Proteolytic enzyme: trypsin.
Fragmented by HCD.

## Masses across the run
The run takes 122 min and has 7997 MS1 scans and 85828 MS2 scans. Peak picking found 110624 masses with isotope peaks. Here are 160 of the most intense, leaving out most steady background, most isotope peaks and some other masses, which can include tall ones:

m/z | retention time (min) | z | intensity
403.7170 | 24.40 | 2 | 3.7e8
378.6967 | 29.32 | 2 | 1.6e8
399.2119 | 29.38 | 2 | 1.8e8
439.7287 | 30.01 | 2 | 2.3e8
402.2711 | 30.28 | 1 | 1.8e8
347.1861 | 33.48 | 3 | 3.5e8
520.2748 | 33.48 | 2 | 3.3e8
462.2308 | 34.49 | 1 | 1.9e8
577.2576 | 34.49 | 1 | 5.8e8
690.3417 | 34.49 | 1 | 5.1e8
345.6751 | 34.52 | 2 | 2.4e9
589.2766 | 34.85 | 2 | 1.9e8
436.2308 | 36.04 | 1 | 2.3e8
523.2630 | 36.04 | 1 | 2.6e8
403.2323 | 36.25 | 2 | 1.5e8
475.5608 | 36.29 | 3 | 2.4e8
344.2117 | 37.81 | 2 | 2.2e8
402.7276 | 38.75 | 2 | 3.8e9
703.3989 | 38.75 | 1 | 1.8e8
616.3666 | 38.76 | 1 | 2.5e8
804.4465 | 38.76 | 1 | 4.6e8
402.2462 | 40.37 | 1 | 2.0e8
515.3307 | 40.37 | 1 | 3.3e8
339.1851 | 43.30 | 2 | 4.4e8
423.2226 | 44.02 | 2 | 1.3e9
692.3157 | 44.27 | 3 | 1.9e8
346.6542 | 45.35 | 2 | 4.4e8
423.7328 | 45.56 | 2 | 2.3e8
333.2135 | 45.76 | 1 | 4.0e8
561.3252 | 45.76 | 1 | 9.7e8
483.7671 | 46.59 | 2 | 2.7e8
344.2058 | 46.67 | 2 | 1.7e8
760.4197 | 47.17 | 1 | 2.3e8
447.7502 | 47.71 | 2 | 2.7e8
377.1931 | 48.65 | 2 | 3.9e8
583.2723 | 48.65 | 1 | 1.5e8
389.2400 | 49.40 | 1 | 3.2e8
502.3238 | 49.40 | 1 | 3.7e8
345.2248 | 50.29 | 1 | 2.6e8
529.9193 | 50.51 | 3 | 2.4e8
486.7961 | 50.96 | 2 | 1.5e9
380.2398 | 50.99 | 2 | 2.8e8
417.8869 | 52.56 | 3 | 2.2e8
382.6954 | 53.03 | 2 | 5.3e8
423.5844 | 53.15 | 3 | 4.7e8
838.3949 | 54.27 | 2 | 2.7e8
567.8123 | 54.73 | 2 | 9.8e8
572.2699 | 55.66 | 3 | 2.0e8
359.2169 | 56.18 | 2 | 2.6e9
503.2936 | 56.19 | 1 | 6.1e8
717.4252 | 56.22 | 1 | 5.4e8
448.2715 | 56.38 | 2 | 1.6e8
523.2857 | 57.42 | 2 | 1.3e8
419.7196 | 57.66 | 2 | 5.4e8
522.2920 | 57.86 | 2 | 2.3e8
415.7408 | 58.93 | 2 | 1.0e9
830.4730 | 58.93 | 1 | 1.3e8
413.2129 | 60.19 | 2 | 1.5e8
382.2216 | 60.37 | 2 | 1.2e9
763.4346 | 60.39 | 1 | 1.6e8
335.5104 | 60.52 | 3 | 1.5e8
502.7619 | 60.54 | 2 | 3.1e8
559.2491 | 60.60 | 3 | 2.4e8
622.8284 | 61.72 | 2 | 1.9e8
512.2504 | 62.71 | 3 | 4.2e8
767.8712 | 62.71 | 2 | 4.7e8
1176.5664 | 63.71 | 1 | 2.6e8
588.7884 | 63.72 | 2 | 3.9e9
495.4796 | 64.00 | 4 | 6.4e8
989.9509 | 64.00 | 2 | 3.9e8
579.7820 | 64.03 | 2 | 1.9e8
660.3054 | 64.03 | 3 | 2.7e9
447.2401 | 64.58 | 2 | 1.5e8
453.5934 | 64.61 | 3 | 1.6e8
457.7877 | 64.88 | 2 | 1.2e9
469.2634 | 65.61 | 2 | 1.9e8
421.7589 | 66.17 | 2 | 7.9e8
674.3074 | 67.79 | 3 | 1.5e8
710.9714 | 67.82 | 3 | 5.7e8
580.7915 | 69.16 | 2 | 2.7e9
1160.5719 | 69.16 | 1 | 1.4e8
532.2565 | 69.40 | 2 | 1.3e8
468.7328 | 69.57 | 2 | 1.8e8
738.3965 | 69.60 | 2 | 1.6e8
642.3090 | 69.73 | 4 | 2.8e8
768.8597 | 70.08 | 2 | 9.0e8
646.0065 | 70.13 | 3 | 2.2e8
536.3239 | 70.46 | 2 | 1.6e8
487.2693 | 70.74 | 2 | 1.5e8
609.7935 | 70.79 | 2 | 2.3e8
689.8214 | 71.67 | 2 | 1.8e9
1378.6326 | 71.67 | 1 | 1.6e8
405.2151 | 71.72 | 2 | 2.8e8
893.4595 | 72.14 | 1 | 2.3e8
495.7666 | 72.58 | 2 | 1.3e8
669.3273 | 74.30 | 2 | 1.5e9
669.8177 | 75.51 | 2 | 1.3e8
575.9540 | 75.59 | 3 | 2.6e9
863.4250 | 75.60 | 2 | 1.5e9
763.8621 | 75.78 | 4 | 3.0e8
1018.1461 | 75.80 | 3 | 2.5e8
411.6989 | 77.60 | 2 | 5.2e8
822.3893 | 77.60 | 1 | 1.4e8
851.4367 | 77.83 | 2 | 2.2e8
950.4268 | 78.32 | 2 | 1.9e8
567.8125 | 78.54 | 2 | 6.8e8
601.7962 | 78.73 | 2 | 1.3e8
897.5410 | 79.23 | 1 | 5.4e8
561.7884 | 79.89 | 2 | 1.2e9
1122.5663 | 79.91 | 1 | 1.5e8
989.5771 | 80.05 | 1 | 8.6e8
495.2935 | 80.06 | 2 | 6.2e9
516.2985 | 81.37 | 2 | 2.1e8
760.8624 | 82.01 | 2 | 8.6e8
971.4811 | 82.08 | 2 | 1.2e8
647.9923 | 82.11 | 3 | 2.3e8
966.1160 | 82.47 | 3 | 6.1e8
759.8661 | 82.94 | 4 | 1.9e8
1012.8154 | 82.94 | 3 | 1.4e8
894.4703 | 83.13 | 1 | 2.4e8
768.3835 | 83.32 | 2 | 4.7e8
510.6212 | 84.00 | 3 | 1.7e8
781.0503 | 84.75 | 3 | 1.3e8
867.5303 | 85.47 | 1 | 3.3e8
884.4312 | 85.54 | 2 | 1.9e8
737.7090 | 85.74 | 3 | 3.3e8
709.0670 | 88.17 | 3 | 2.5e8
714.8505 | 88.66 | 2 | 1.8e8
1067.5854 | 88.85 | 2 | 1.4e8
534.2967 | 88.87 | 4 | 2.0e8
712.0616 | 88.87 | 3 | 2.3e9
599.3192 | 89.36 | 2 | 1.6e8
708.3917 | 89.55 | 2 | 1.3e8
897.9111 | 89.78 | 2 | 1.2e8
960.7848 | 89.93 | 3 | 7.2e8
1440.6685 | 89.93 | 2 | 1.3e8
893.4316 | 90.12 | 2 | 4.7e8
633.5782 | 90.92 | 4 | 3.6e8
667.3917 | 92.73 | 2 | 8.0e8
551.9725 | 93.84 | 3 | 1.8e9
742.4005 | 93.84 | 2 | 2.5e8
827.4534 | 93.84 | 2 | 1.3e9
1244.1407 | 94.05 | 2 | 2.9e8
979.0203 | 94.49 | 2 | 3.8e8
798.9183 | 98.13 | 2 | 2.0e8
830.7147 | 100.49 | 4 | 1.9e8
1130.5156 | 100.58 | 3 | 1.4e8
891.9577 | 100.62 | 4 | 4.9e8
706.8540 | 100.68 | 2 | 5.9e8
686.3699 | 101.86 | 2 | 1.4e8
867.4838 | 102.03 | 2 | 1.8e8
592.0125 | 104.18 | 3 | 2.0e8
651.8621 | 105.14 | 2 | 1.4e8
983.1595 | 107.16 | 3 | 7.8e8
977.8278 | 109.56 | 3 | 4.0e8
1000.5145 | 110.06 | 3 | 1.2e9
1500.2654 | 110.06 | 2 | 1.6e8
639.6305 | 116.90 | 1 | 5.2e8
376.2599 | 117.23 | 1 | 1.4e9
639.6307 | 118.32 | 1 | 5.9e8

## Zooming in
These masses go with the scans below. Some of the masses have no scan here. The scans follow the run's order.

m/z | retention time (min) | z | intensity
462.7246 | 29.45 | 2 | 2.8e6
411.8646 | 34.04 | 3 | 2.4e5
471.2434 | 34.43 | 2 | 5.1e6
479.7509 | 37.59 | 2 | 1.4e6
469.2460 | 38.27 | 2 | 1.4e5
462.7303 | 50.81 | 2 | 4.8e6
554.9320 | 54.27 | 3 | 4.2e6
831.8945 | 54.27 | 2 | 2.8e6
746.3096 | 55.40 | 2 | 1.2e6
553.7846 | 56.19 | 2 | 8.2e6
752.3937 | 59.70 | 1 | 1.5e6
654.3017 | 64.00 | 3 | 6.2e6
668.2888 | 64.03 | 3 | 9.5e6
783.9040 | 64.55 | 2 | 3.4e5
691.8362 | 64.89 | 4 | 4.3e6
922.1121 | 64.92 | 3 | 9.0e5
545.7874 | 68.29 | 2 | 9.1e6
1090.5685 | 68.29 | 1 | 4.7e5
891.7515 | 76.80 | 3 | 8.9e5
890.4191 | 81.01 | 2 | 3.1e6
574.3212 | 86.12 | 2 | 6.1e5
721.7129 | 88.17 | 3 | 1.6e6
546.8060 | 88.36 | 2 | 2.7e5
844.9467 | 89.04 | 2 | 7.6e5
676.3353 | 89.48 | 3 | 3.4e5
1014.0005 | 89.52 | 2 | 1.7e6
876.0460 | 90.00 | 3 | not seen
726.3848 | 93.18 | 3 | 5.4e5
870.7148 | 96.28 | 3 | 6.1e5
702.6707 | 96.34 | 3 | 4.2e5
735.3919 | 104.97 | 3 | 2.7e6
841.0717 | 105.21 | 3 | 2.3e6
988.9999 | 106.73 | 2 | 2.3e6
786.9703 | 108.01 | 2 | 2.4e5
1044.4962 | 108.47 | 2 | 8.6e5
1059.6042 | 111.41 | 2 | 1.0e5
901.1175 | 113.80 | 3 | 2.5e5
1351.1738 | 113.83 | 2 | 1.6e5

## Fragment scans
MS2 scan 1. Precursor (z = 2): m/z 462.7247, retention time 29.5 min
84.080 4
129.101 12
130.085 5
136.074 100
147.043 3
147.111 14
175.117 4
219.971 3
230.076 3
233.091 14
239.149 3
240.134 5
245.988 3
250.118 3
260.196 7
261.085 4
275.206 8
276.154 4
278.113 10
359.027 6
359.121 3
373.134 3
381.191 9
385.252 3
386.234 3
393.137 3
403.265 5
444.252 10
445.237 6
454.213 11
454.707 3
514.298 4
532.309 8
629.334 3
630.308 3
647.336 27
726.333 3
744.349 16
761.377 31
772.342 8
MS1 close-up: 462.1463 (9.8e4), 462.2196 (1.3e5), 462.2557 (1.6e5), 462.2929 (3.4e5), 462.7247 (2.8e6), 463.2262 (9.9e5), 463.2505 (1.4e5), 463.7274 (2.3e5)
Peak annotations: 84.080 is Imm-K-NH3 | 129.101 is y(1)-H2O+ | 130.085 is y(1)-NH3+ | 136.074 is Imm-Y | 147.111 is y(1)+ | 230.076 is internal ND | 250.118 is a(2)+ | 261.085 is b(2)-NH3+ | 275.206 is y(2)+ | 278.113 is b(2)+ | 359.121 is internal NDE | 373.134 is internal DEQ | 381.191 is y(6)++ | 385.252 is y(3)-H2O+ | 386.234 is y(3)-NH3+ | 393.137 is b(3)+ | 403.265 is y(3)+ | 454.213 is parent-NH3++ | 514.298 is y(4)-H2O+ | 532.309 is y(4)+ | 629.334 is y(5)-H2O+ | 630.308 is y(5)-NH3+ | 647.336 is y(5)+ | 744.349 is y(6)-NH3+ | 761.377 is y(6)+
Candidates, best first:
- YNDEQKK (99%)

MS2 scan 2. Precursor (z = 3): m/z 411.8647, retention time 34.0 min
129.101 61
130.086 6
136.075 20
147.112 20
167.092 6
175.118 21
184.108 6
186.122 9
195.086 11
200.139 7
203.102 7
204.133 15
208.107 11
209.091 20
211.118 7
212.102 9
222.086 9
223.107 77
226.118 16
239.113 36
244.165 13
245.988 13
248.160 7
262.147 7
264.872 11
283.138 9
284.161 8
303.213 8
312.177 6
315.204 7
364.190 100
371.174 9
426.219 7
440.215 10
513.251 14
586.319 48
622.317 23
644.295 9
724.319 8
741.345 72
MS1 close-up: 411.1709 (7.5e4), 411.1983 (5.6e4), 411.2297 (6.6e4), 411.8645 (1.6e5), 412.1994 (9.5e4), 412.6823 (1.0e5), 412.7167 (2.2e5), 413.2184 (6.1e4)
Peak annotations: 136.075 is Imm-Y | 175.118 is y(1)+ | 223.107 is a(2)+ | 312.177 is y(2)+ | 371.174 is y(6)++ | 426.219 is y(3)+ | 513.251 is y(4)+ | 644.295 is y(5)+ | 724.319 is y(6)-NH3+ | 741.345 is y(6)+
Candidates, best first:
- SYNKPMSNHR (99%)

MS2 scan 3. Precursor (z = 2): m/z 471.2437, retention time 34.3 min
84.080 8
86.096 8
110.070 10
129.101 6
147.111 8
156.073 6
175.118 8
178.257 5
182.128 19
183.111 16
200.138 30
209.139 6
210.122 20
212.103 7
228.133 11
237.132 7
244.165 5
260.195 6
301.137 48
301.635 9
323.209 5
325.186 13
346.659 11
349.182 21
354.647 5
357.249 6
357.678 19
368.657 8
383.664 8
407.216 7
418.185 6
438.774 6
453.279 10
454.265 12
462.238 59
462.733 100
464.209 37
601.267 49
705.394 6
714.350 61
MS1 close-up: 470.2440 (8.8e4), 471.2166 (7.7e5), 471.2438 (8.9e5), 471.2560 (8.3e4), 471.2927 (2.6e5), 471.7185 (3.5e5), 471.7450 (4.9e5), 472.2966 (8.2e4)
Peak annotations: 86.096 is Imm-L/I | 110.070 is Imm-H | 175.118 is y(1)+ | 200.138 is a(2)+ | 210.122 is b(2)-H2O+ | 228.133 is b(2)+ | 301.137 is y(5)++ | 323.209 is b(3)-H2O+ | 349.182 is y(3)+ | 357.678 is y(6)++ | 407.216 is y(7)++ | 462.238 is parent-H2O++ | 462.733 is parent-NH3++ | 464.209 is y(4)+ | 601.267 is y(5)+ | 714.350 is y(6)+
Candidates, best first:
- QVLHDSSR (99%)

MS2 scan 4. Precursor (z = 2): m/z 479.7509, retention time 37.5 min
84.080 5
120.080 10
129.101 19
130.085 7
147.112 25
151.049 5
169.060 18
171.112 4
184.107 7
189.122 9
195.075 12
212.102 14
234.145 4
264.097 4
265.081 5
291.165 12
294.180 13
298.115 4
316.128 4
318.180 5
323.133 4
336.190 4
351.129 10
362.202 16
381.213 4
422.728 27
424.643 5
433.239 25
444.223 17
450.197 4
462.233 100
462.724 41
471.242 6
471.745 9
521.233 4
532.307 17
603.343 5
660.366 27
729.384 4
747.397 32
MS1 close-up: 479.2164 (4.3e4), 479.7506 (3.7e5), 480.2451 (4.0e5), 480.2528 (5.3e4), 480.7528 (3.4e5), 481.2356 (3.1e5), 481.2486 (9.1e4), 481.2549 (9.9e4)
Peak annotations: 84.080 is Imm-K-NH3 | 129.101 is y(1)-H2O+ | 130.085 is y(1)-NH3+ | 147.112 is y(1)+ | 171.112 is internal AV | 184.107 is a(2)+ | 195.075 is b(2)-NH3+ | 212.102 is b(2)+ | 234.145 is y(2)+ | 291.165 is y(3)+ | 362.202 is y(4)+ | 422.728 is y(10)++ | 433.239 is y(5)+ | 532.307 is y(6)+ | 603.343 is y(7)+ | 660.366 is y(8)+ | 729.384 is y(9)-H2O+ | 747.397 is y(9)+
Candidates, best first:
- NPSGAVAAGSK (99%)

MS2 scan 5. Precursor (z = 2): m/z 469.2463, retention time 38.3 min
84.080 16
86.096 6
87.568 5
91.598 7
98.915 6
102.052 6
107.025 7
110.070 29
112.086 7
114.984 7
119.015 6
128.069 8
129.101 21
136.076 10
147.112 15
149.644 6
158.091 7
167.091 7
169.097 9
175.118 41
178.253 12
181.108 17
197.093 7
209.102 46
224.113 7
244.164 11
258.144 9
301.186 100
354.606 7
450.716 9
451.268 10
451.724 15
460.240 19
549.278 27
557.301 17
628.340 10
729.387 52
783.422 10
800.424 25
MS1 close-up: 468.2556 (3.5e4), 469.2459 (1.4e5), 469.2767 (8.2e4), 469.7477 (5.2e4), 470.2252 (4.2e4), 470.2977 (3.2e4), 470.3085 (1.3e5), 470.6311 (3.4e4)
Peak annotations: 110.070 is Imm-H | 112.086 is Imm-R-NH3 | 158.091 is y(1)-NH3+ | 169.097 is internal AP | 175.118 is y(1)+ | 181.108 is a(2)+ | 209.102 is b(2)+ | 460.240 is parent-H2O++ | 549.278 is b(6)+ | 557.301 is y(5)+ | 628.340 is y(6)+ | 729.387 is y(7)+ | 800.424 is y(8)+
Candidates, best first:
- HATAPAVDR (99%)

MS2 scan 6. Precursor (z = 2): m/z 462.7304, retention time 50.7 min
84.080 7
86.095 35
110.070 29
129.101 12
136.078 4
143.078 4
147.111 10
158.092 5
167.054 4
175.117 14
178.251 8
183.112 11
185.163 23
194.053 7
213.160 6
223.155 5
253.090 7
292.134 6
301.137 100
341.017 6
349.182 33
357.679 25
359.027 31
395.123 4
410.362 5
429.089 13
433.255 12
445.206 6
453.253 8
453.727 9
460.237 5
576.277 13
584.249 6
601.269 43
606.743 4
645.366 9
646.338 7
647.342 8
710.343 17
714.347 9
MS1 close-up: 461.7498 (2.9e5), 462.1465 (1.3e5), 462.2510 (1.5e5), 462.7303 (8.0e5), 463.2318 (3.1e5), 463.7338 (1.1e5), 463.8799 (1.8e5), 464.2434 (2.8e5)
Against scan 3, the neutral mass is about 17.03 Da lighter. Shared peaks include that scan's y(1)+, y(3)+, y(5)+, y(5)++, y(6)+ and y(6)++.
Peak annotations: 86.095 is Imm-L/I | 110.070 is Imm-H | 158.092 is y(1)-NH3+ | 175.117 is y(1)+ | 183.112 is a(2)+ | 185.163 is internal VL-CO | 213.160 is internal VL | 253.090 is internal HD | 292.134 is y(5)-H2O++ | 301.137 is y(5)++ | 349.182 is y(3)+ | 357.679 is y(6)++ | 453.727 is parent-H2O++ | 576.277 is b(5)+ | 584.249 is y(5)-NH3+ | 601.269 is y(5)+ | 714.347 is y(6)+
Candidates, best first:
- [-17.0265]-QVLHDSSR (90%)

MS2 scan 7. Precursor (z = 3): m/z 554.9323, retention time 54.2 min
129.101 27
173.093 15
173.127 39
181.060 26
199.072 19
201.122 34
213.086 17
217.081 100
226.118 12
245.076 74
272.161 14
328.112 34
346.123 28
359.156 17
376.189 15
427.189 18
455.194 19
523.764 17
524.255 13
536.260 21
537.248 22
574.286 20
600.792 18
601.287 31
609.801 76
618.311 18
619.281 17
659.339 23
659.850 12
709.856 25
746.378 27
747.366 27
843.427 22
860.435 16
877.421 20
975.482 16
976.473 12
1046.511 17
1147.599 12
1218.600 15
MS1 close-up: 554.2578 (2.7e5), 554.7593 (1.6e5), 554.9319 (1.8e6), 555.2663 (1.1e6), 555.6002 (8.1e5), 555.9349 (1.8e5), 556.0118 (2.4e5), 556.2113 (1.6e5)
Peak annotations: 173.093 is internal AT | 217.081 is a(2)+ | 245.076 is b(2)+ | 272.161 is internal TVA | 328.112 is b(3)-H2O+ | 346.123 is b(3)+ | 359.156 is y(3)-NH3+ | 376.189 is y(3)+ | 427.189 is b(4)-H2O+ | 523.764 is y(9)++ | 574.286 is y(10)++ | 600.792 is y(11)-H2O++ | 601.287 is y(11)-NH3++ | 609.801 is y(11)++ | 659.339 is y(12)++ | 709.856 is y(13)++ | 747.366 is y(6)+ | 843.427 is y(7)-NH3+ | 860.435 is y(7)+ | 975.482 is y(8)+ | 1046.511 is y(9)+ | 1218.600 is y(11)+
Candidates, best first:
- DETVATADIKNEDKN (99%)

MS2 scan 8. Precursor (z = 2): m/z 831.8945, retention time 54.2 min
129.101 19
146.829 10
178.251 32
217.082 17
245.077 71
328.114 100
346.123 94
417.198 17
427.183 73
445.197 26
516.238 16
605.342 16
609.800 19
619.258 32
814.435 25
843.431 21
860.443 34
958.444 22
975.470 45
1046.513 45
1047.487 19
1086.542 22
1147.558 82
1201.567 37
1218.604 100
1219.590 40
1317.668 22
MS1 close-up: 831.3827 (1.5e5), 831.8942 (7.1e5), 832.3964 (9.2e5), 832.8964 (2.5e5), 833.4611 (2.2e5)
The same neutral mass as scan 7, at another charge and at about the same time. Recurring here: scan 7's b(2)+, b(3)+, y(7)+, y(8)+, y(9)+, y(11)+ and y(11)++.
Peak annotations: 217.082 is a(2)+ | 245.077 is b(2)+ | 328.114 is b(3)-H2O+ | 346.123 is b(3)+ | 417.198 is a(4)+ | 427.183 is b(4)-H2O+ | 445.197 is b(4)+ | 516.238 is b(5)+ | 609.800 is y(11)++ | 619.258 is y(5)+ | 843.431 is y(7)-NH3+ | 860.443 is y(7)+ | 958.444 is y(8)-NH3+ | 975.470 is y(8)+ | 1046.513 is y(9)+ | 1147.558 is y(10)+ | 1201.567 is y(11)-NH3+ | 1218.604 is y(11)+ | 1317.668 is y(12)+
Candidates, best first:
- DETVATADIKNEDKN (99%)

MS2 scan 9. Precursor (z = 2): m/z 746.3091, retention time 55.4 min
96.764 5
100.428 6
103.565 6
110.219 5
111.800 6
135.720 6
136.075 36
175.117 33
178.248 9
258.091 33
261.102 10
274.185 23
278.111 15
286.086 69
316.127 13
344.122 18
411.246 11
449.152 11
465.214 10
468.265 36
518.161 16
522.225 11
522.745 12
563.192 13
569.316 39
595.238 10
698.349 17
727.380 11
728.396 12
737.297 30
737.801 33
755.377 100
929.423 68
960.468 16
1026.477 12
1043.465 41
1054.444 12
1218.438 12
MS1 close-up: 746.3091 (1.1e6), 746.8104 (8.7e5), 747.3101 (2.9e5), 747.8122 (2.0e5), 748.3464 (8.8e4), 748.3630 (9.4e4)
Peak annotations: 136.075 is Imm-Y | 175.117 is y(1)+ | 258.091 is a(2)+ | 274.185 is y(2)+ | 278.111 is internal YN | 286.086 is b(2)+ | 411.246 is y(3)+ | 449.152 is b(3)+ | 465.214 is y(8)++ | 468.265 is y(4)+ | 563.192 is b(4)+ | 569.316 is y(5)+ | 698.349 is y(6)+ | 737.297 is parent-H2O++ | 737.801 is parent-NH3++ | 755.377 is y(7)+ | 929.423 is y(8)+ | 1043.465 is y(9)+ | 1218.438 is b(10)+
Candidates, best first:
- [-17.0265]-QC[+71.0371]YNC[+71.0371]GETGHVR (90%)

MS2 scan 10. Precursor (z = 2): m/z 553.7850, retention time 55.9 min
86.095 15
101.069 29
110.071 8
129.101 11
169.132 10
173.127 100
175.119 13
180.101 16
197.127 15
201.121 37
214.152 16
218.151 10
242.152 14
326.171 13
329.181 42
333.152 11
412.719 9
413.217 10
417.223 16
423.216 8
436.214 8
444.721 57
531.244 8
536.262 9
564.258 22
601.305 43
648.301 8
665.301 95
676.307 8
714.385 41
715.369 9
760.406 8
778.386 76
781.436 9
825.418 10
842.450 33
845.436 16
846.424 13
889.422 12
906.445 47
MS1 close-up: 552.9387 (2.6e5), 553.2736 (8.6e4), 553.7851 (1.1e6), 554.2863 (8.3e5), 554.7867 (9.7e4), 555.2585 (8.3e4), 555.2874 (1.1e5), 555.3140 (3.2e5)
Peak annotations: 86.095 is Imm-L/I | 101.069 is Imm-Q | 173.127 is a(2)+ | 175.119 is y(1)+ | 201.121 is b(2)+ | 214.152 is internal LQ-CO | 242.152 is internal LQ | 329.181 is b(3)+ | 333.152 is y(5)++ | 417.223 is y(3)+ | 444.721 is y(7)-H2O++ | 564.258 is y(4)+ | 601.305 is y(5)-CH4SO+ | 665.301 is y(5)+ | 714.385 is y(6)-CH4SO+ | 778.386 is y(6)+ | 842.450 is y(7)-CH4SO+ | 889.422 is y(7)-NH3+ | 906.445 is y(7)+
Candidates, best first:
- SLQITM[+15.9949]NQR (99%)

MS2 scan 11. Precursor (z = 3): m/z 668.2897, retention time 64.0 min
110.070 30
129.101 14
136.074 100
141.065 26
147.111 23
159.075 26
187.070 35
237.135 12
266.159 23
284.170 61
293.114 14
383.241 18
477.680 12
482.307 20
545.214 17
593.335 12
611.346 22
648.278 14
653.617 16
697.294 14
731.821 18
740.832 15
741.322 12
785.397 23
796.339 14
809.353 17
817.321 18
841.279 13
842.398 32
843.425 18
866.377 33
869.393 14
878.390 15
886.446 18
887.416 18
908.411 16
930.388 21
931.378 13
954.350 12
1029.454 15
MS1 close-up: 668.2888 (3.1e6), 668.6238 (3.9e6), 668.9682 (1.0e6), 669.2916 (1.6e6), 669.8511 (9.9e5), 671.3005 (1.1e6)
Peak annotations: 110.070 is Imm-H | 129.101 is y(1)-H2O+ | 136.074 is Imm-Y | 147.111 is y(1)+ | 159.075 is a(2)+ | 187.070 is b(2)+ | 237.135 is internal VH | 266.159 is y(2)-H2O+ | 284.170 is y(2)+ | 383.241 is y(3)+ | 477.680 is b(8)++ | 482.307 is y(4)+ | 593.335 is y(5)-H2O+ | 611.346 is y(5)+ | 785.397 is y(6)+ | 841.279 is b(7)+ | 886.446 is y(7)+ | 954.350 is b(8)+
Candidates, best first:
- ADYESHNLYTC[+71.0371]EVVHK and an aluminium ion in place of three protons (+23.958 Da), position not fixed by the fragments (40%)
- none of these (60%)

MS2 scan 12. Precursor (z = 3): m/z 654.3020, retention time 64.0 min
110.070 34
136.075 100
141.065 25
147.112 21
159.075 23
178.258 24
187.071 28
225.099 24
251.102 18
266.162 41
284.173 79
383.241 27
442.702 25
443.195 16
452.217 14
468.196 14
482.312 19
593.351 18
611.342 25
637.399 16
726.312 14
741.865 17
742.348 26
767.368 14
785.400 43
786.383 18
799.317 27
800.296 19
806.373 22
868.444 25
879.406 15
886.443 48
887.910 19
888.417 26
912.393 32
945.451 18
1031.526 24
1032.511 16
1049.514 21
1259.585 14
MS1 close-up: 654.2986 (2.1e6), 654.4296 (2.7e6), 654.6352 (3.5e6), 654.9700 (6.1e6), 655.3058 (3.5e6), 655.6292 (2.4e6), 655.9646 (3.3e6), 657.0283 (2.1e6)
Peak annotations: 110.070 is Imm-H | 136.075 is Imm-Y | 147.112 is y(1)+ | 159.075 is a(2)+ | 187.071 is b(2)+ | 266.162 is y(2)-H2O+ | 284.173 is y(2)+ | 383.241 is y(3)+ | 482.312 is y(4)+ | 593.351 is y(5)-H2O+ | 611.342 is y(5)+ | 741.865 is y(12)++ | 785.400 is y(6)+ | 806.373 is y(13)++ | 868.444 is y(7)-H2O+ | 879.406 is y(14)-NH3++ | 886.443 is y(7)+ | 887.910 is y(14)++ | 888.417 is y(14)++ isotope | 912.393 is b(8)+ | 1049.514 is y(8)+ | 1259.585 is y(10)-NH3+
Candidates, best first:
- ADYES[-18.0106]HNLYTC[+71.0371]EVVHK (35%)
- none of these (65%)

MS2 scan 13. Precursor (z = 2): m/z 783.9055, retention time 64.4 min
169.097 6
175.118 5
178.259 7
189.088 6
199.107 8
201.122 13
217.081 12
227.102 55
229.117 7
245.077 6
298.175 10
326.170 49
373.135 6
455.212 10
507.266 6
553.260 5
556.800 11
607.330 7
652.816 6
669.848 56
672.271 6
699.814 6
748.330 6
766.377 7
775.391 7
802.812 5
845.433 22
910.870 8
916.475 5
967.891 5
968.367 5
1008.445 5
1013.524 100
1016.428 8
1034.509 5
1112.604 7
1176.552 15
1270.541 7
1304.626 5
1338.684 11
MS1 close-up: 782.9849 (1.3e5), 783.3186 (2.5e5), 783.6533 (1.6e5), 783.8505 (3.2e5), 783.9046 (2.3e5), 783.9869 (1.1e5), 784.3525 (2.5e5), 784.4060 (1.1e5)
Peak annotations: 169.097 is internal PA | 199.107 is internal PT | 201.122 is a(2)+ | 227.102 is internal PE | 229.117 is b(2)+ | 298.175 is a(3)+ | 326.170 is b(3)+ | 373.135 is internal NEE | 455.212 is b(4)+ | 507.266 is y(9)++ | 556.800 is y(10)++ | 669.848 is y(12)++ | 775.391 is parent-NH3++ | 845.433 is y(7)+ | 916.475 is y(8)+ | 1013.524 is y(9)+ | 1112.604 is y(10)+ | 1338.684 is y(12)+
Candidates, best first:
- EVPEVPAPTKNEEK (85%)
- none of these (15%)

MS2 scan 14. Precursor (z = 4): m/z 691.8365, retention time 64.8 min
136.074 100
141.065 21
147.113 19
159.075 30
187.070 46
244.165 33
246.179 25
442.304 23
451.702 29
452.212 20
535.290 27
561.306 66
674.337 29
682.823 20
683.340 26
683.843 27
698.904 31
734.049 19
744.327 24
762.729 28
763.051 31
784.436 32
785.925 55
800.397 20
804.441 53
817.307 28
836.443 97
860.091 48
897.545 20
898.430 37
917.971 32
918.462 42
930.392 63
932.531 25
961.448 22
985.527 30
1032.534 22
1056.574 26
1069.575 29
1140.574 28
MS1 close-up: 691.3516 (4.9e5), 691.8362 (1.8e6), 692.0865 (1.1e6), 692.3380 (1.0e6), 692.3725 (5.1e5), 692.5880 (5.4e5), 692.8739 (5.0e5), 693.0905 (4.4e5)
Peak annotations: 136.074 is Imm-Y | 147.113 is y(1)+ | 159.075 is a(2)+ | 187.070 is b(2)+ | 246.179 is y(2)+ | 442.304 is y(4)+ | 698.904 is y(13)++ | 762.729 is y(20)+++ | 785.925 is y(14)++ | 804.441 is y(8)+ | 817.307 is b(7)+ | 836.443 is y(15)++ | 860.091 is y(22)+++ | 898.430 is y(23)+++ | 917.971 is y(16)++ | 930.392 is b(8)+ | 932.531 is y(9)+
Candidates, best first:
- ADYESHNLYTC[+71.0371]EVVHKTSSSPVVK (90%)

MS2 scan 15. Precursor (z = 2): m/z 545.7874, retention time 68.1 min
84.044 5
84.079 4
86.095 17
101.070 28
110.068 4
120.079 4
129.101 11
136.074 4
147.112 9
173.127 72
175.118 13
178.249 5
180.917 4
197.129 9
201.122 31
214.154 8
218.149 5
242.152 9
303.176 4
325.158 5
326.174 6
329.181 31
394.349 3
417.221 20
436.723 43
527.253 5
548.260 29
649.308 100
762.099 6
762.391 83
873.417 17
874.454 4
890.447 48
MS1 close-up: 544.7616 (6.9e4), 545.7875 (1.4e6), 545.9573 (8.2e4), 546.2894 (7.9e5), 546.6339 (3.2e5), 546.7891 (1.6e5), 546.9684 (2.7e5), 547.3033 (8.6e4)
Compared with scan 10, this peptide measures about 16.00 Da lighter. The peaks in common include that scan's b(2)+, b(3)+, y(1)+ and y(3)+. Moved by the same mass, divided by the ion's charge: that scan's y(4)+ to 548.260, y(5)+ to 649.308, y(5)++ to 325.158, y(6)+ to 762.391, y(7)+ to 890.447.
Peak annotations: 84.044 is Imm-Q-NH3 | 86.095 is Imm-L/I | 101.070 is Imm-Q | 173.127 is a(2)+ | 175.118 is y(1)+ | 201.122 is b(2)+ | 214.154 is internal LQ-CO | 242.152 is internal LQ | 303.176 is y(2)+ | 325.158 is y(5)++ | 329.181 is b(3)+ | 417.221 is y(3)+ | 436.723 is y(7)-H2O++ | 548.260 is y(4)+ | 649.308 is y(5)+ | 762.391 is y(6)+ | 873.417 is y(7)-NH3+ | 890.447 is y(7)+
Candidates, best first:
- SLQITMNQR (99%)

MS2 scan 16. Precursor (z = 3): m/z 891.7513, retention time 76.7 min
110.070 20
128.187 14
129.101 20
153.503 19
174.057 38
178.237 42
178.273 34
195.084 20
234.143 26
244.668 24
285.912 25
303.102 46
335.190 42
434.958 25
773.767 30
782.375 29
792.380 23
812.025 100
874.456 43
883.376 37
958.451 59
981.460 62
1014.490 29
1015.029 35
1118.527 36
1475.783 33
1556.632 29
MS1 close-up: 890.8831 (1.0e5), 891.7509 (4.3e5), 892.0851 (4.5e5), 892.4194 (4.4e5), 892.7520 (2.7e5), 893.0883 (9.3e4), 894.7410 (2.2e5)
Peak annotations: 110.070 is Imm-H | 129.101 is y(1)-H2O+ | 174.057 is b(1)+ | 234.143 is y(2)+ | 303.102 is b(2)+ | 335.190 is y(3)+ | 981.460 is y(10)+ | 1014.490 is y(19)++ | 1118.527 is y(11)+
Candidates, best first:
- [+42.0106]-MESQQLSQHSPIFHGSAC[+71.0371]ASVTSK (90%)

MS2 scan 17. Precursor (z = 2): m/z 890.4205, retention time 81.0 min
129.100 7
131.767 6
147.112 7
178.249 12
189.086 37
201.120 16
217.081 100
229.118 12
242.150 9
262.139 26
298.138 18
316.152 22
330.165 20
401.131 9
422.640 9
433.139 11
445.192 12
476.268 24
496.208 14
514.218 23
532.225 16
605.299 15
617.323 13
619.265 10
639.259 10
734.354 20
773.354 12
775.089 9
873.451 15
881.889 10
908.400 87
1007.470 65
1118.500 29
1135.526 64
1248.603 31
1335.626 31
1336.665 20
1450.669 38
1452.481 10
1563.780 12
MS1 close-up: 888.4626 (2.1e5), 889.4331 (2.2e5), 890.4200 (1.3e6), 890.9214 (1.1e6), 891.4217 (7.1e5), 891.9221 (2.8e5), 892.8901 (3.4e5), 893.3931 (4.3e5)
Peak annotations: 129.100 is y(1)-H2O+ | 147.112 is y(1)+ | 189.086 is a(2)+ | 217.081 is b(2)+ | 229.118 is internal ID | 242.150 is internal LQ | 262.139 is y(2)+ | 330.165 is b(3)+ | 433.139 is internal C[+71.0371]EE | 445.192 is b(4)+ | 476.268 is y(4)+ | 514.218 is b(5)-H2O+ | 532.225 is b(5)+ | 734.354 is y(6)+ | 908.400 is y(7)+ | 1007.470 is y(8)+ | 1118.500 is y(9)-NH3+ | 1135.526 is y(9)+ | 1248.603 is y(10)+ | 1450.669 is y(12)+
Candidates, best first:
- SEIDSLQVC[+71.0371]EETIDK (90%)

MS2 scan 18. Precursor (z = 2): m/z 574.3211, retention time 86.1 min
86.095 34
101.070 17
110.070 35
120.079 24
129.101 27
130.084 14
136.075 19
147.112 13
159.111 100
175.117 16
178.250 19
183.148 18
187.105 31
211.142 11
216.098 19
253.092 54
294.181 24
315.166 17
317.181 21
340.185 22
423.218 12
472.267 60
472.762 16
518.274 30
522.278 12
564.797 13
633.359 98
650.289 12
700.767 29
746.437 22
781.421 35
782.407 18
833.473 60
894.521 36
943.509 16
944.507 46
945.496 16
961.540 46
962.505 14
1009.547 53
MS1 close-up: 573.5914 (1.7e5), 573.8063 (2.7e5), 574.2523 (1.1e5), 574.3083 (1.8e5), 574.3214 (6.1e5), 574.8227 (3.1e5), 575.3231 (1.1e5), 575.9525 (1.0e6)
Peak annotations: 86.095 is Imm-L/I | 101.070 is Imm-Q | 120.079 is Imm-F | 129.101 is y(1)-H2O+ | 130.084 is y(1)-NH3+ | 147.112 is y(1)+ | 159.111 is a(2)+ | 183.148 is internal LP-CO | 187.105 is b(2)+ | 211.142 is internal LP | 216.098 is internal QS | 294.181 is y(2)+ | 315.166 is b(3)+ | 317.181 is y(5)++ | 340.185 is internal PLE | 423.218 is y(3)+ | 472.267 is y(8)-H2O++ | 472.762 is y(8)-NH3++ | 633.359 is y(5)+ | 746.437 is y(6)+ | 833.473 is y(7)+ | 943.509 is y(8)-H2O+ | 944.507 is y(8)-NH3+ | 961.540 is y(8)+
Candidates, best first:
- SVQSLPLEFK (99%)

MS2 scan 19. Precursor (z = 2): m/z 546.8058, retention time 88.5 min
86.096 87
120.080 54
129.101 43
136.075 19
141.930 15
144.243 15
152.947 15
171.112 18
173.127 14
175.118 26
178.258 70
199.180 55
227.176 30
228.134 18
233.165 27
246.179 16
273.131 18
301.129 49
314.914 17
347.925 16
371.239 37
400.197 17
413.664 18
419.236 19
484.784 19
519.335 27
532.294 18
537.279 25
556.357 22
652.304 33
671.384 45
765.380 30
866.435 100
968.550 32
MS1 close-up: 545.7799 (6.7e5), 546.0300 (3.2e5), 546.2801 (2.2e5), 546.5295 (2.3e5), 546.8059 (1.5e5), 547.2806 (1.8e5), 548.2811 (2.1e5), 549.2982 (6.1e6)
Peak annotations: 86.096 is Imm-L/I | 120.080 is Imm-F | 175.118 is y(1)+ | 199.180 is a(2)+ | 227.176 is b(2)+ | 537.279 is y(5)+ | 652.304 is y(6)+ | 765.380 is y(7)+ | 866.435 is y(8)+
Candidates, best first:
- ILTIDFGGTR (99%)

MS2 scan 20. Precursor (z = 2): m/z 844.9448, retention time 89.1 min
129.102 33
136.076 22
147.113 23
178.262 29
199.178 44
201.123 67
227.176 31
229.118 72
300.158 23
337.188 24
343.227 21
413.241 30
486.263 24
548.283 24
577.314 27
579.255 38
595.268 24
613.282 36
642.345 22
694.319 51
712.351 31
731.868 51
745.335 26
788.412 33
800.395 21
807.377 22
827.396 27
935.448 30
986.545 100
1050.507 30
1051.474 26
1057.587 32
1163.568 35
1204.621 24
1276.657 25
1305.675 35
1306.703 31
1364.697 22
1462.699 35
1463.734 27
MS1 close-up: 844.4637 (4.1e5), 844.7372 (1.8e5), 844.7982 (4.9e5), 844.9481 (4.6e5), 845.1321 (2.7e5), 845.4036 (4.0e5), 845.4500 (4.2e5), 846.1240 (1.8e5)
Peak annotations: 129.102 is y(1)-H2O+ | 147.113 is y(1)+ | 199.178 is a(2)+ | 227.176 is b(2)+ | 300.158 is internal LGE | 413.241 is b(4)+ | 579.255 is y(5)+ | 731.868 is y(13)++ | 788.412 is y(14)++ | 807.377 is y(7)+ | 935.448 is y(8)+ | 1050.507 is y(9)+ | 1163.568 is y(10)+ | 1276.657 is y(11)+ | 1462.699 is y(13)+
Candidates, best first:
- ILGEILDKIDSGC[+71.0371]NK (90%)

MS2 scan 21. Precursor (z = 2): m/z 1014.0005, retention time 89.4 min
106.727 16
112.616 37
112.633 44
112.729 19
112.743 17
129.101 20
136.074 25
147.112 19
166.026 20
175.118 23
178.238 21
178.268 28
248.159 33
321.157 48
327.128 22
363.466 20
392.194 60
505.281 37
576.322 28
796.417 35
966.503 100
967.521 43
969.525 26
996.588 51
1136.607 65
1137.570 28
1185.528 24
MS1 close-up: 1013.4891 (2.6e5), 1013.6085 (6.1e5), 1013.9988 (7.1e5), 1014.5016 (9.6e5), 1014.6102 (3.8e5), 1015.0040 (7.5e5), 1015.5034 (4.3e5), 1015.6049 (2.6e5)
Peak annotations: 129.101 is y(1)-H2O+ | 136.074 is Imm-Y | 147.112 is y(1)+ | 321.157 is y(2)+ | 392.194 is y(3)+ | 505.281 is y(4)+ | 576.322 is y(5)+ | 966.503 is y(9)+ | 1136.607 is y(11)+
Candidates, best first:
- LDAGTNATM[+15.9949]GIGLGYALAC[+71.0371]K (90%)

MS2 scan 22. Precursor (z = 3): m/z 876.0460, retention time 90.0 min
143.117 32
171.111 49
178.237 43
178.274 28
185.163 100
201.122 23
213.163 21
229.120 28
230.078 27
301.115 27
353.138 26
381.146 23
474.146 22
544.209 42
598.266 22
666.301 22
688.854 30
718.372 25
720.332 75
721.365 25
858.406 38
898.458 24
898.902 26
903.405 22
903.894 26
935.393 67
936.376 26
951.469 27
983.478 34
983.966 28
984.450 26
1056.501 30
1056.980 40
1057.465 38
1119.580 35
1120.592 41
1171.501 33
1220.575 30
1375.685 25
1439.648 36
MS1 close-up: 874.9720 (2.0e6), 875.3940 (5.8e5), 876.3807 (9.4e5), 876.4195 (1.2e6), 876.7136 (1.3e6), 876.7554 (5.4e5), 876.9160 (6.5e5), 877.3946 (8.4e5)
Peak annotations: 143.117 is a(2)+ | 171.111 is b(2)+ | 598.266 is y(10)++ | 720.332 is y(12)++ | 935.393 is y(16)++ | 1171.501 is y(20)++ | 1439.648 is y(12)+
Candidates, best first:
- VANDDEIDEADPFHDFNSM[+15.9949]SLTK (60%)
- none of these (40%)

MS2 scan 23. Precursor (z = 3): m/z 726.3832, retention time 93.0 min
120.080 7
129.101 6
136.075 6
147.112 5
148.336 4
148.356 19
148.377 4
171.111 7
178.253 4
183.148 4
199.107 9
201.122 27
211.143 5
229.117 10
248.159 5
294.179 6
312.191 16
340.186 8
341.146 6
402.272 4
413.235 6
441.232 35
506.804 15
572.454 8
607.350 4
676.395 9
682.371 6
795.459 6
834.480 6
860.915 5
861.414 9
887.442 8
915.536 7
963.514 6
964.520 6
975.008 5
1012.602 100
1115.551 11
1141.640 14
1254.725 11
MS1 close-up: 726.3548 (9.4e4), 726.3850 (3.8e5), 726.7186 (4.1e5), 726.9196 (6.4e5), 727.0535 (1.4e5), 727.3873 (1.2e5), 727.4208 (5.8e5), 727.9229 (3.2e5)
Peak annotations: 129.101 is y(1)-H2O+ | 147.112 is y(1)+ | 201.122 is a(2)+ | 229.117 is b(2)+ | 248.159 is y(2)+ | 607.350 is y(5)+ | 834.480 is y(7)+ | 887.442 is b(8)+ | 963.514 is y(8)+ | 964.520 is y(8)+ isotope | 975.008 is y(17)++ | 1115.551 is b(10)+
Candidates, best first:
- DISNTKVELDVENLM[+15.9949]IVTK (90%)

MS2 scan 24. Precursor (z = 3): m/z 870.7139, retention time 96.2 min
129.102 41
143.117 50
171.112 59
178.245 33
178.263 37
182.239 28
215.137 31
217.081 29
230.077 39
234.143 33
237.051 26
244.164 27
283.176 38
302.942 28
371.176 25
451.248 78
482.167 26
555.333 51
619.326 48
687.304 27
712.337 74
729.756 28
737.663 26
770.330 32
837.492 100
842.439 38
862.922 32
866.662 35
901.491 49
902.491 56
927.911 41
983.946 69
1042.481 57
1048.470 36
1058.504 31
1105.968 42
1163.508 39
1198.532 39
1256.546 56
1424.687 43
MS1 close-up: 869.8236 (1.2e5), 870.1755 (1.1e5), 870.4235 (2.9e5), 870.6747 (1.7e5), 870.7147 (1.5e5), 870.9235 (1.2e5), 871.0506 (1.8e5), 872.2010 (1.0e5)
Peak annotations: 129.102 is y(1)-H2O+ | 143.117 is a(2)+ | 171.112 is b(2)+ | 712.337 is y(12)++ | 983.946 is y(17)++ | 1042.481 is y(9)+ | 1048.470 is y(18)++ | 1105.968 is y(19)++ | 1163.508 is y(20)++
Candidates, best first:
- VANDDEIDEADPFHDFNSMSLTK (90%)

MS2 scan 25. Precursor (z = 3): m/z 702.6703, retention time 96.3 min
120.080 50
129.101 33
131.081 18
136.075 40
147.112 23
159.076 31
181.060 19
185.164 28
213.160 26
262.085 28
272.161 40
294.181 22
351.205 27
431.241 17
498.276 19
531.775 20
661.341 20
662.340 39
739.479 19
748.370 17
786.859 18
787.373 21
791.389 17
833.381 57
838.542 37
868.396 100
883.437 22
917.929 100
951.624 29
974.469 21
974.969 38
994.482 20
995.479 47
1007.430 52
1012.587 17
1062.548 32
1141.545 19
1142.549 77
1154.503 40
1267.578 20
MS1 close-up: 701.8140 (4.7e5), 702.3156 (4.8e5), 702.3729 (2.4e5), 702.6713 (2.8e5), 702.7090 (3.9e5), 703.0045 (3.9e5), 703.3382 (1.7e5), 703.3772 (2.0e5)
Peak annotations: 120.080 is Imm-F | 129.101 is y(1)-H2O+ | 131.081 is a(2)+ | 136.075 is Imm-Y | 147.112 is y(1)+ | 159.076 is b(2)+ | 185.164 is internal IV-CO | 213.160 is internal IV | 272.161 is b(3)+ | 294.181 is y(2)+ | 351.205 is y(3)+ | 498.276 is y(4)+ | 661.341 is y(5)+ | 748.370 is y(6)+ | 786.859 is y(12)++ | 868.396 is y(13)++ | 917.929 is y(14)++ | 974.469 is y(15)++ | 974.969 is y(15)++ isotope
Candidates, best first:
- SAIVYDRDFQYSYFGFK (99%)

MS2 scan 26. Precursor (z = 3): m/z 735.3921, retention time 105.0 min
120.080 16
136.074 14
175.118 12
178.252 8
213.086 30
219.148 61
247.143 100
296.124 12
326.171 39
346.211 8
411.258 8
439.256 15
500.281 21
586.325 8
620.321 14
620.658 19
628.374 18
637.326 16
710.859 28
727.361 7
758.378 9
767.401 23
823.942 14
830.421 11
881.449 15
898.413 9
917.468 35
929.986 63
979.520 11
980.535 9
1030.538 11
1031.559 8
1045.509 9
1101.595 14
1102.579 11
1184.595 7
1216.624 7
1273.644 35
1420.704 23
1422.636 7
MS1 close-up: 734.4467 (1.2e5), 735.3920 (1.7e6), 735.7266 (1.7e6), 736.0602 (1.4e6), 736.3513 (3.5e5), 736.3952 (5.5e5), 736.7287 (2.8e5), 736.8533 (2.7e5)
Peak annotations: 120.080 is Imm-F | 175.118 is y(1)+ | 213.086 is internal PD | 219.148 is a(2)+ | 247.143 is b(2)+ | 326.171 is internal PDI | 346.211 is b(3)+ | 439.256 is internal PDIL | 500.281 is y(4)+ | 586.325 is internal PDILF | 620.321 is y(17)+++ | 620.658 is y(17)+++ isotope | 628.374 is y(5)+ | 637.326 is y(12)++ | 710.859 is y(13)++ | 767.401 is y(14)++ | 823.942 is y(15)++ | 830.421 is y(7)+ | 881.449 is y(16)++ | 917.468 is y(8)+ | 929.986 is y(17)++ | 979.520 is y(18)++ | 1030.538 is y(9)+ | 1101.595 is y(10)+ | 1102.579 is parent++ | 1216.624 is y(11)+ | 1273.644 is y(12)+ | 1420.704 is y(13)+
Candidates, best first:
- VFVPDILFGDAISSDKPIDR (99%)

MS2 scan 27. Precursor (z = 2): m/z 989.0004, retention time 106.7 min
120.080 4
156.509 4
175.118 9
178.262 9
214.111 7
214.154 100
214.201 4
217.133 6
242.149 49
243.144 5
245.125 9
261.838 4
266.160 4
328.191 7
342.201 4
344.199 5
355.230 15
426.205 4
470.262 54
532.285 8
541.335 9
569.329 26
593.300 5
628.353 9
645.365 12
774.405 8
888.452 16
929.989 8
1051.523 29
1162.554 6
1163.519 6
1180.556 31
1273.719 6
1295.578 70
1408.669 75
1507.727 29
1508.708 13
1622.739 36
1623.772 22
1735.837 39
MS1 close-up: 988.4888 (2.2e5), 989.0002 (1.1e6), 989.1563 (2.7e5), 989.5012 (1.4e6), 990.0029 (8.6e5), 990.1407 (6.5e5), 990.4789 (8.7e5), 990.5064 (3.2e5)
Peak annotations: -
Candidates, best first: unidentified

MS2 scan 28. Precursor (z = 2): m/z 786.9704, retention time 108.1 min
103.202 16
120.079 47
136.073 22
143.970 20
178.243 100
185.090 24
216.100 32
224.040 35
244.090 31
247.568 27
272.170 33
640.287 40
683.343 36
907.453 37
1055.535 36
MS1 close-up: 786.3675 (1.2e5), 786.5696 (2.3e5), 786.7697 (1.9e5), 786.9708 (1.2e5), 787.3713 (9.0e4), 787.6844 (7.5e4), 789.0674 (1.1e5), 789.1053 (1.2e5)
Peak annotations: 272.170 is y(2)+
Candidates, best first:
- GLSPRKLLEHVAPR (55%)
- none of these (45%)

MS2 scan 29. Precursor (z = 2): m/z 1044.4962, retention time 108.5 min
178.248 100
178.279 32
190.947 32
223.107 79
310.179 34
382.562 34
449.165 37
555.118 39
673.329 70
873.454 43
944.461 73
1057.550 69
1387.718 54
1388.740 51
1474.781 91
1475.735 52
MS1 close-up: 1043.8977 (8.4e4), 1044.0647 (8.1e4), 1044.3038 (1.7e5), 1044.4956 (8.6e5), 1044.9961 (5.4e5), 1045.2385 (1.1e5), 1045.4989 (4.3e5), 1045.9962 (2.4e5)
Peak annotations: 223.107 is a(2)+ | 310.179 is y(2)+ | 449.165 is b(4)-H2O+ | 673.329 is y(5)+ | 873.454 is y(7)+ | 944.461 is y(8)+ | 1057.550 is y(9)+ | 1387.718 is y(13)+
Candidates, best first:
- SYDTFSGSSVIASIFSEYK (90%)

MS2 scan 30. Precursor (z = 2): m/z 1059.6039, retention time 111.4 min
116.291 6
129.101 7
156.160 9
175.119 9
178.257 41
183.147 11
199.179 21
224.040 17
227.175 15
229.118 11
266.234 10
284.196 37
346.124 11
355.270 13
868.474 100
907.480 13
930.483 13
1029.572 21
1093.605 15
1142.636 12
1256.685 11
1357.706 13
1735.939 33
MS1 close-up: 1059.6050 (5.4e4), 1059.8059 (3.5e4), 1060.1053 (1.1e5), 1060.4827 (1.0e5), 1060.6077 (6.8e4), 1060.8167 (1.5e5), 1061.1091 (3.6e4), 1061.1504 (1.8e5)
Peak annotations: 129.101 is y(1)-H2O+ | 199.179 is a(2)+ | 227.175 is b(2)+ | 284.196 is b(3)+ | 868.474 is y(15)++ | 1093.605 is y(9)+ | 1357.706 is y(11)+ | 1735.939 is y(15)+
Candidates, best first:
- ILGVPPLATYSSLVLWNFK (90%)

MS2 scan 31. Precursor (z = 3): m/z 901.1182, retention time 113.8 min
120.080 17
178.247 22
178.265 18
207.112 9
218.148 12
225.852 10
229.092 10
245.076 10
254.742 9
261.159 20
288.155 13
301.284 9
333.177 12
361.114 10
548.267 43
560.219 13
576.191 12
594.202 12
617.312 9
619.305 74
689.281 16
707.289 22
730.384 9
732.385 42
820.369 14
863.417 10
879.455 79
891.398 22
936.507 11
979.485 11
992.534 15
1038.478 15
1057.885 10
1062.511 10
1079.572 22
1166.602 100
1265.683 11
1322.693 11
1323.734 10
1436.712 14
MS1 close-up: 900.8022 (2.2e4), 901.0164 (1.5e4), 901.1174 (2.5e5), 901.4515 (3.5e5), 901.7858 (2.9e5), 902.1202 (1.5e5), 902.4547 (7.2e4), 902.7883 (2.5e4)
Peak annotations: 120.080 is Imm-F | 207.112 is a(2)+ | 218.148 is y(2)+ | 229.092 is internal NN | 245.076 is internal DE | 261.159 is internal FL | 288.155 is internal SSL | 333.177 is y(3)+ | 548.267 is y(5)+ | 576.191 is b(5)-H2O+ | 594.202 is b(5)+ | 619.305 is y(6)+ | 689.281 is b(6)-H2O+ | 707.289 is b(6)+ | 732.385 is y(7)+ | 820.369 is b(7)+ | 863.417 is a(8)+ | 879.455 is y(8)+ | 891.398 is b(8)+ | 992.534 is y(9)+ | 1038.478 is b(9)+ | 1079.572 is y(10)+ | 1166.602 is y(11)+ | 1265.683 is y(12)+ | 1322.693 is y(13)+ | 1436.712 is y(14)+
Candidates, best first:
- FSDDEIIAFLNNGVSSLFIASQDAK (99%)

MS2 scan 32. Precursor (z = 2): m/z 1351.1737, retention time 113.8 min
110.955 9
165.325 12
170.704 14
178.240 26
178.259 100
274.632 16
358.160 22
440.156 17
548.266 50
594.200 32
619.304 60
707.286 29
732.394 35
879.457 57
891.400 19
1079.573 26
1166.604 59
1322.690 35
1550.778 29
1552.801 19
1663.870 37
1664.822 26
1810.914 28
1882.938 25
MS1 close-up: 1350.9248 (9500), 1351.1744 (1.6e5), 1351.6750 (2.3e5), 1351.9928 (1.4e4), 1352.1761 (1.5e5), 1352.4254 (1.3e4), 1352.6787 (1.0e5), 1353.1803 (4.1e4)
The same neutral mass as scan 31, in a different charge state and at about the same time. The peaks in common include scan 31's b(8)+, y(5)+, y(6)+, y(7)+, y(8)+, y(10)+, y(11)+ and y(13)+.
Peak annotations: 358.160 is internal DEI | 548.266 is y(5)+ | 594.200 is b(5)+ | 619.304 is y(6)+ | 707.286 is b(6)+ | 732.394 is y(7)+ | 879.457 is y(8)+ | 891.400 is b(8)+ | 1079.573 is y(10)+ | 1166.604 is y(11)+ | 1322.690 is y(13)+ | 1550.778 is y(15)+ | 1663.870 is y(16)+ | 1810.914 is y(17)+
Candidates, best first:
- FSDDEIIAFLNNGVSSLFIASQDAK (99%)

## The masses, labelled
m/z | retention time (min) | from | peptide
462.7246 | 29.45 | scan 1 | YNDEQKK
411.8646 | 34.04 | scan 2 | SYNKPMSNHR
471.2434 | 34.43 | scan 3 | QVLHDSSR
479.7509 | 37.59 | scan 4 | NPSGAVAAGSK
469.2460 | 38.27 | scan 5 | HATAPAVDR
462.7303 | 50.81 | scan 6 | [-17.0265]-QVLHDSSR
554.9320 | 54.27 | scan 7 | DETVATADIKNEDKN
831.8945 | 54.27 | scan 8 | DETVATADIKNEDKN
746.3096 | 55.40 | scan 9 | [-17.0265]-QC[+71.0371]YNC[+71.0371]GETGHVR
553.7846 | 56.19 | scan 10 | SLQITM[+15.9949]NQR
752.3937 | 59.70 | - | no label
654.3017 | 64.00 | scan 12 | ADYES[-18.0106]HNLYTC[+71.0371]EVVHK (only a guess)
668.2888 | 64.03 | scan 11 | ADYESHNLYTC[+71.0371]EVVHK with an aluminium ion in place of three protons (+23.958 Da); the site is not settled (only a guess)
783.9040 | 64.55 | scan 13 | EVPEVPAPTKNEEK
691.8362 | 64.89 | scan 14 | ADYESHNLYTC[+71.0371]EVVHKTSSSPVVK
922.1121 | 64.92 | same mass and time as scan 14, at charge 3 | ADYESHNLYTC[+71.0371]EVVHKTSSSPVVK
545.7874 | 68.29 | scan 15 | SLQITMNQR
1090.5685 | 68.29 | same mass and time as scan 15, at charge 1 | SLQITMNQR
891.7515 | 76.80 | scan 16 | [+42.0106]-MESQQLSQHSPIFHGSAC[+71.0371]ASVTSK
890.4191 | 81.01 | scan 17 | SEIDSLQVC[+71.0371]EETIDK
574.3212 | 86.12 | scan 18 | SVQSLPLEFK
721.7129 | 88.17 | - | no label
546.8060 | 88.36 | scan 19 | ILTIDFGGTR
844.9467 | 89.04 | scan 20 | ILGEILDKIDSGC[+71.0371]NK
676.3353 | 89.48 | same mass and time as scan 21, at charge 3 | LDAGTNATM[+15.9949]GIGLGYALAC[+71.0371]K
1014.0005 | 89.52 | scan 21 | LDAGTNATM[+15.9949]GIGLGYALAC[+71.0371]K
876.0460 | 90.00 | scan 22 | VANDDEIDEADPFHDFNSM[+15.9949]SLTK (uncertain)
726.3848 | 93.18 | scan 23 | DISNTKVELDVENLM[+15.9949]IVTK
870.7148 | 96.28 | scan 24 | VANDDEIDEADPFHDFNSMSLTK
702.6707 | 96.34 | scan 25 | SAIVYDRDFQYSYFGFK
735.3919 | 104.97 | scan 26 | VFVPDILFGDAISSDKPIDR
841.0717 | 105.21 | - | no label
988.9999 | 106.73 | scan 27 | no label
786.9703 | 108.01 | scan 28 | GLSPRKLLEHVAPR (uncertain)
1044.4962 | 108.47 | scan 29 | SYDTFSGSSVIASIFSEYK
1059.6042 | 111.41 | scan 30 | ILGVPPLATYSSLVLWNFK
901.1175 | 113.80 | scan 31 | FSDDEIIAFLNNGVSSLFIASQDAK
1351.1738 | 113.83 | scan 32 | FSDDEIIAFLNNGVSSLFIASQDAK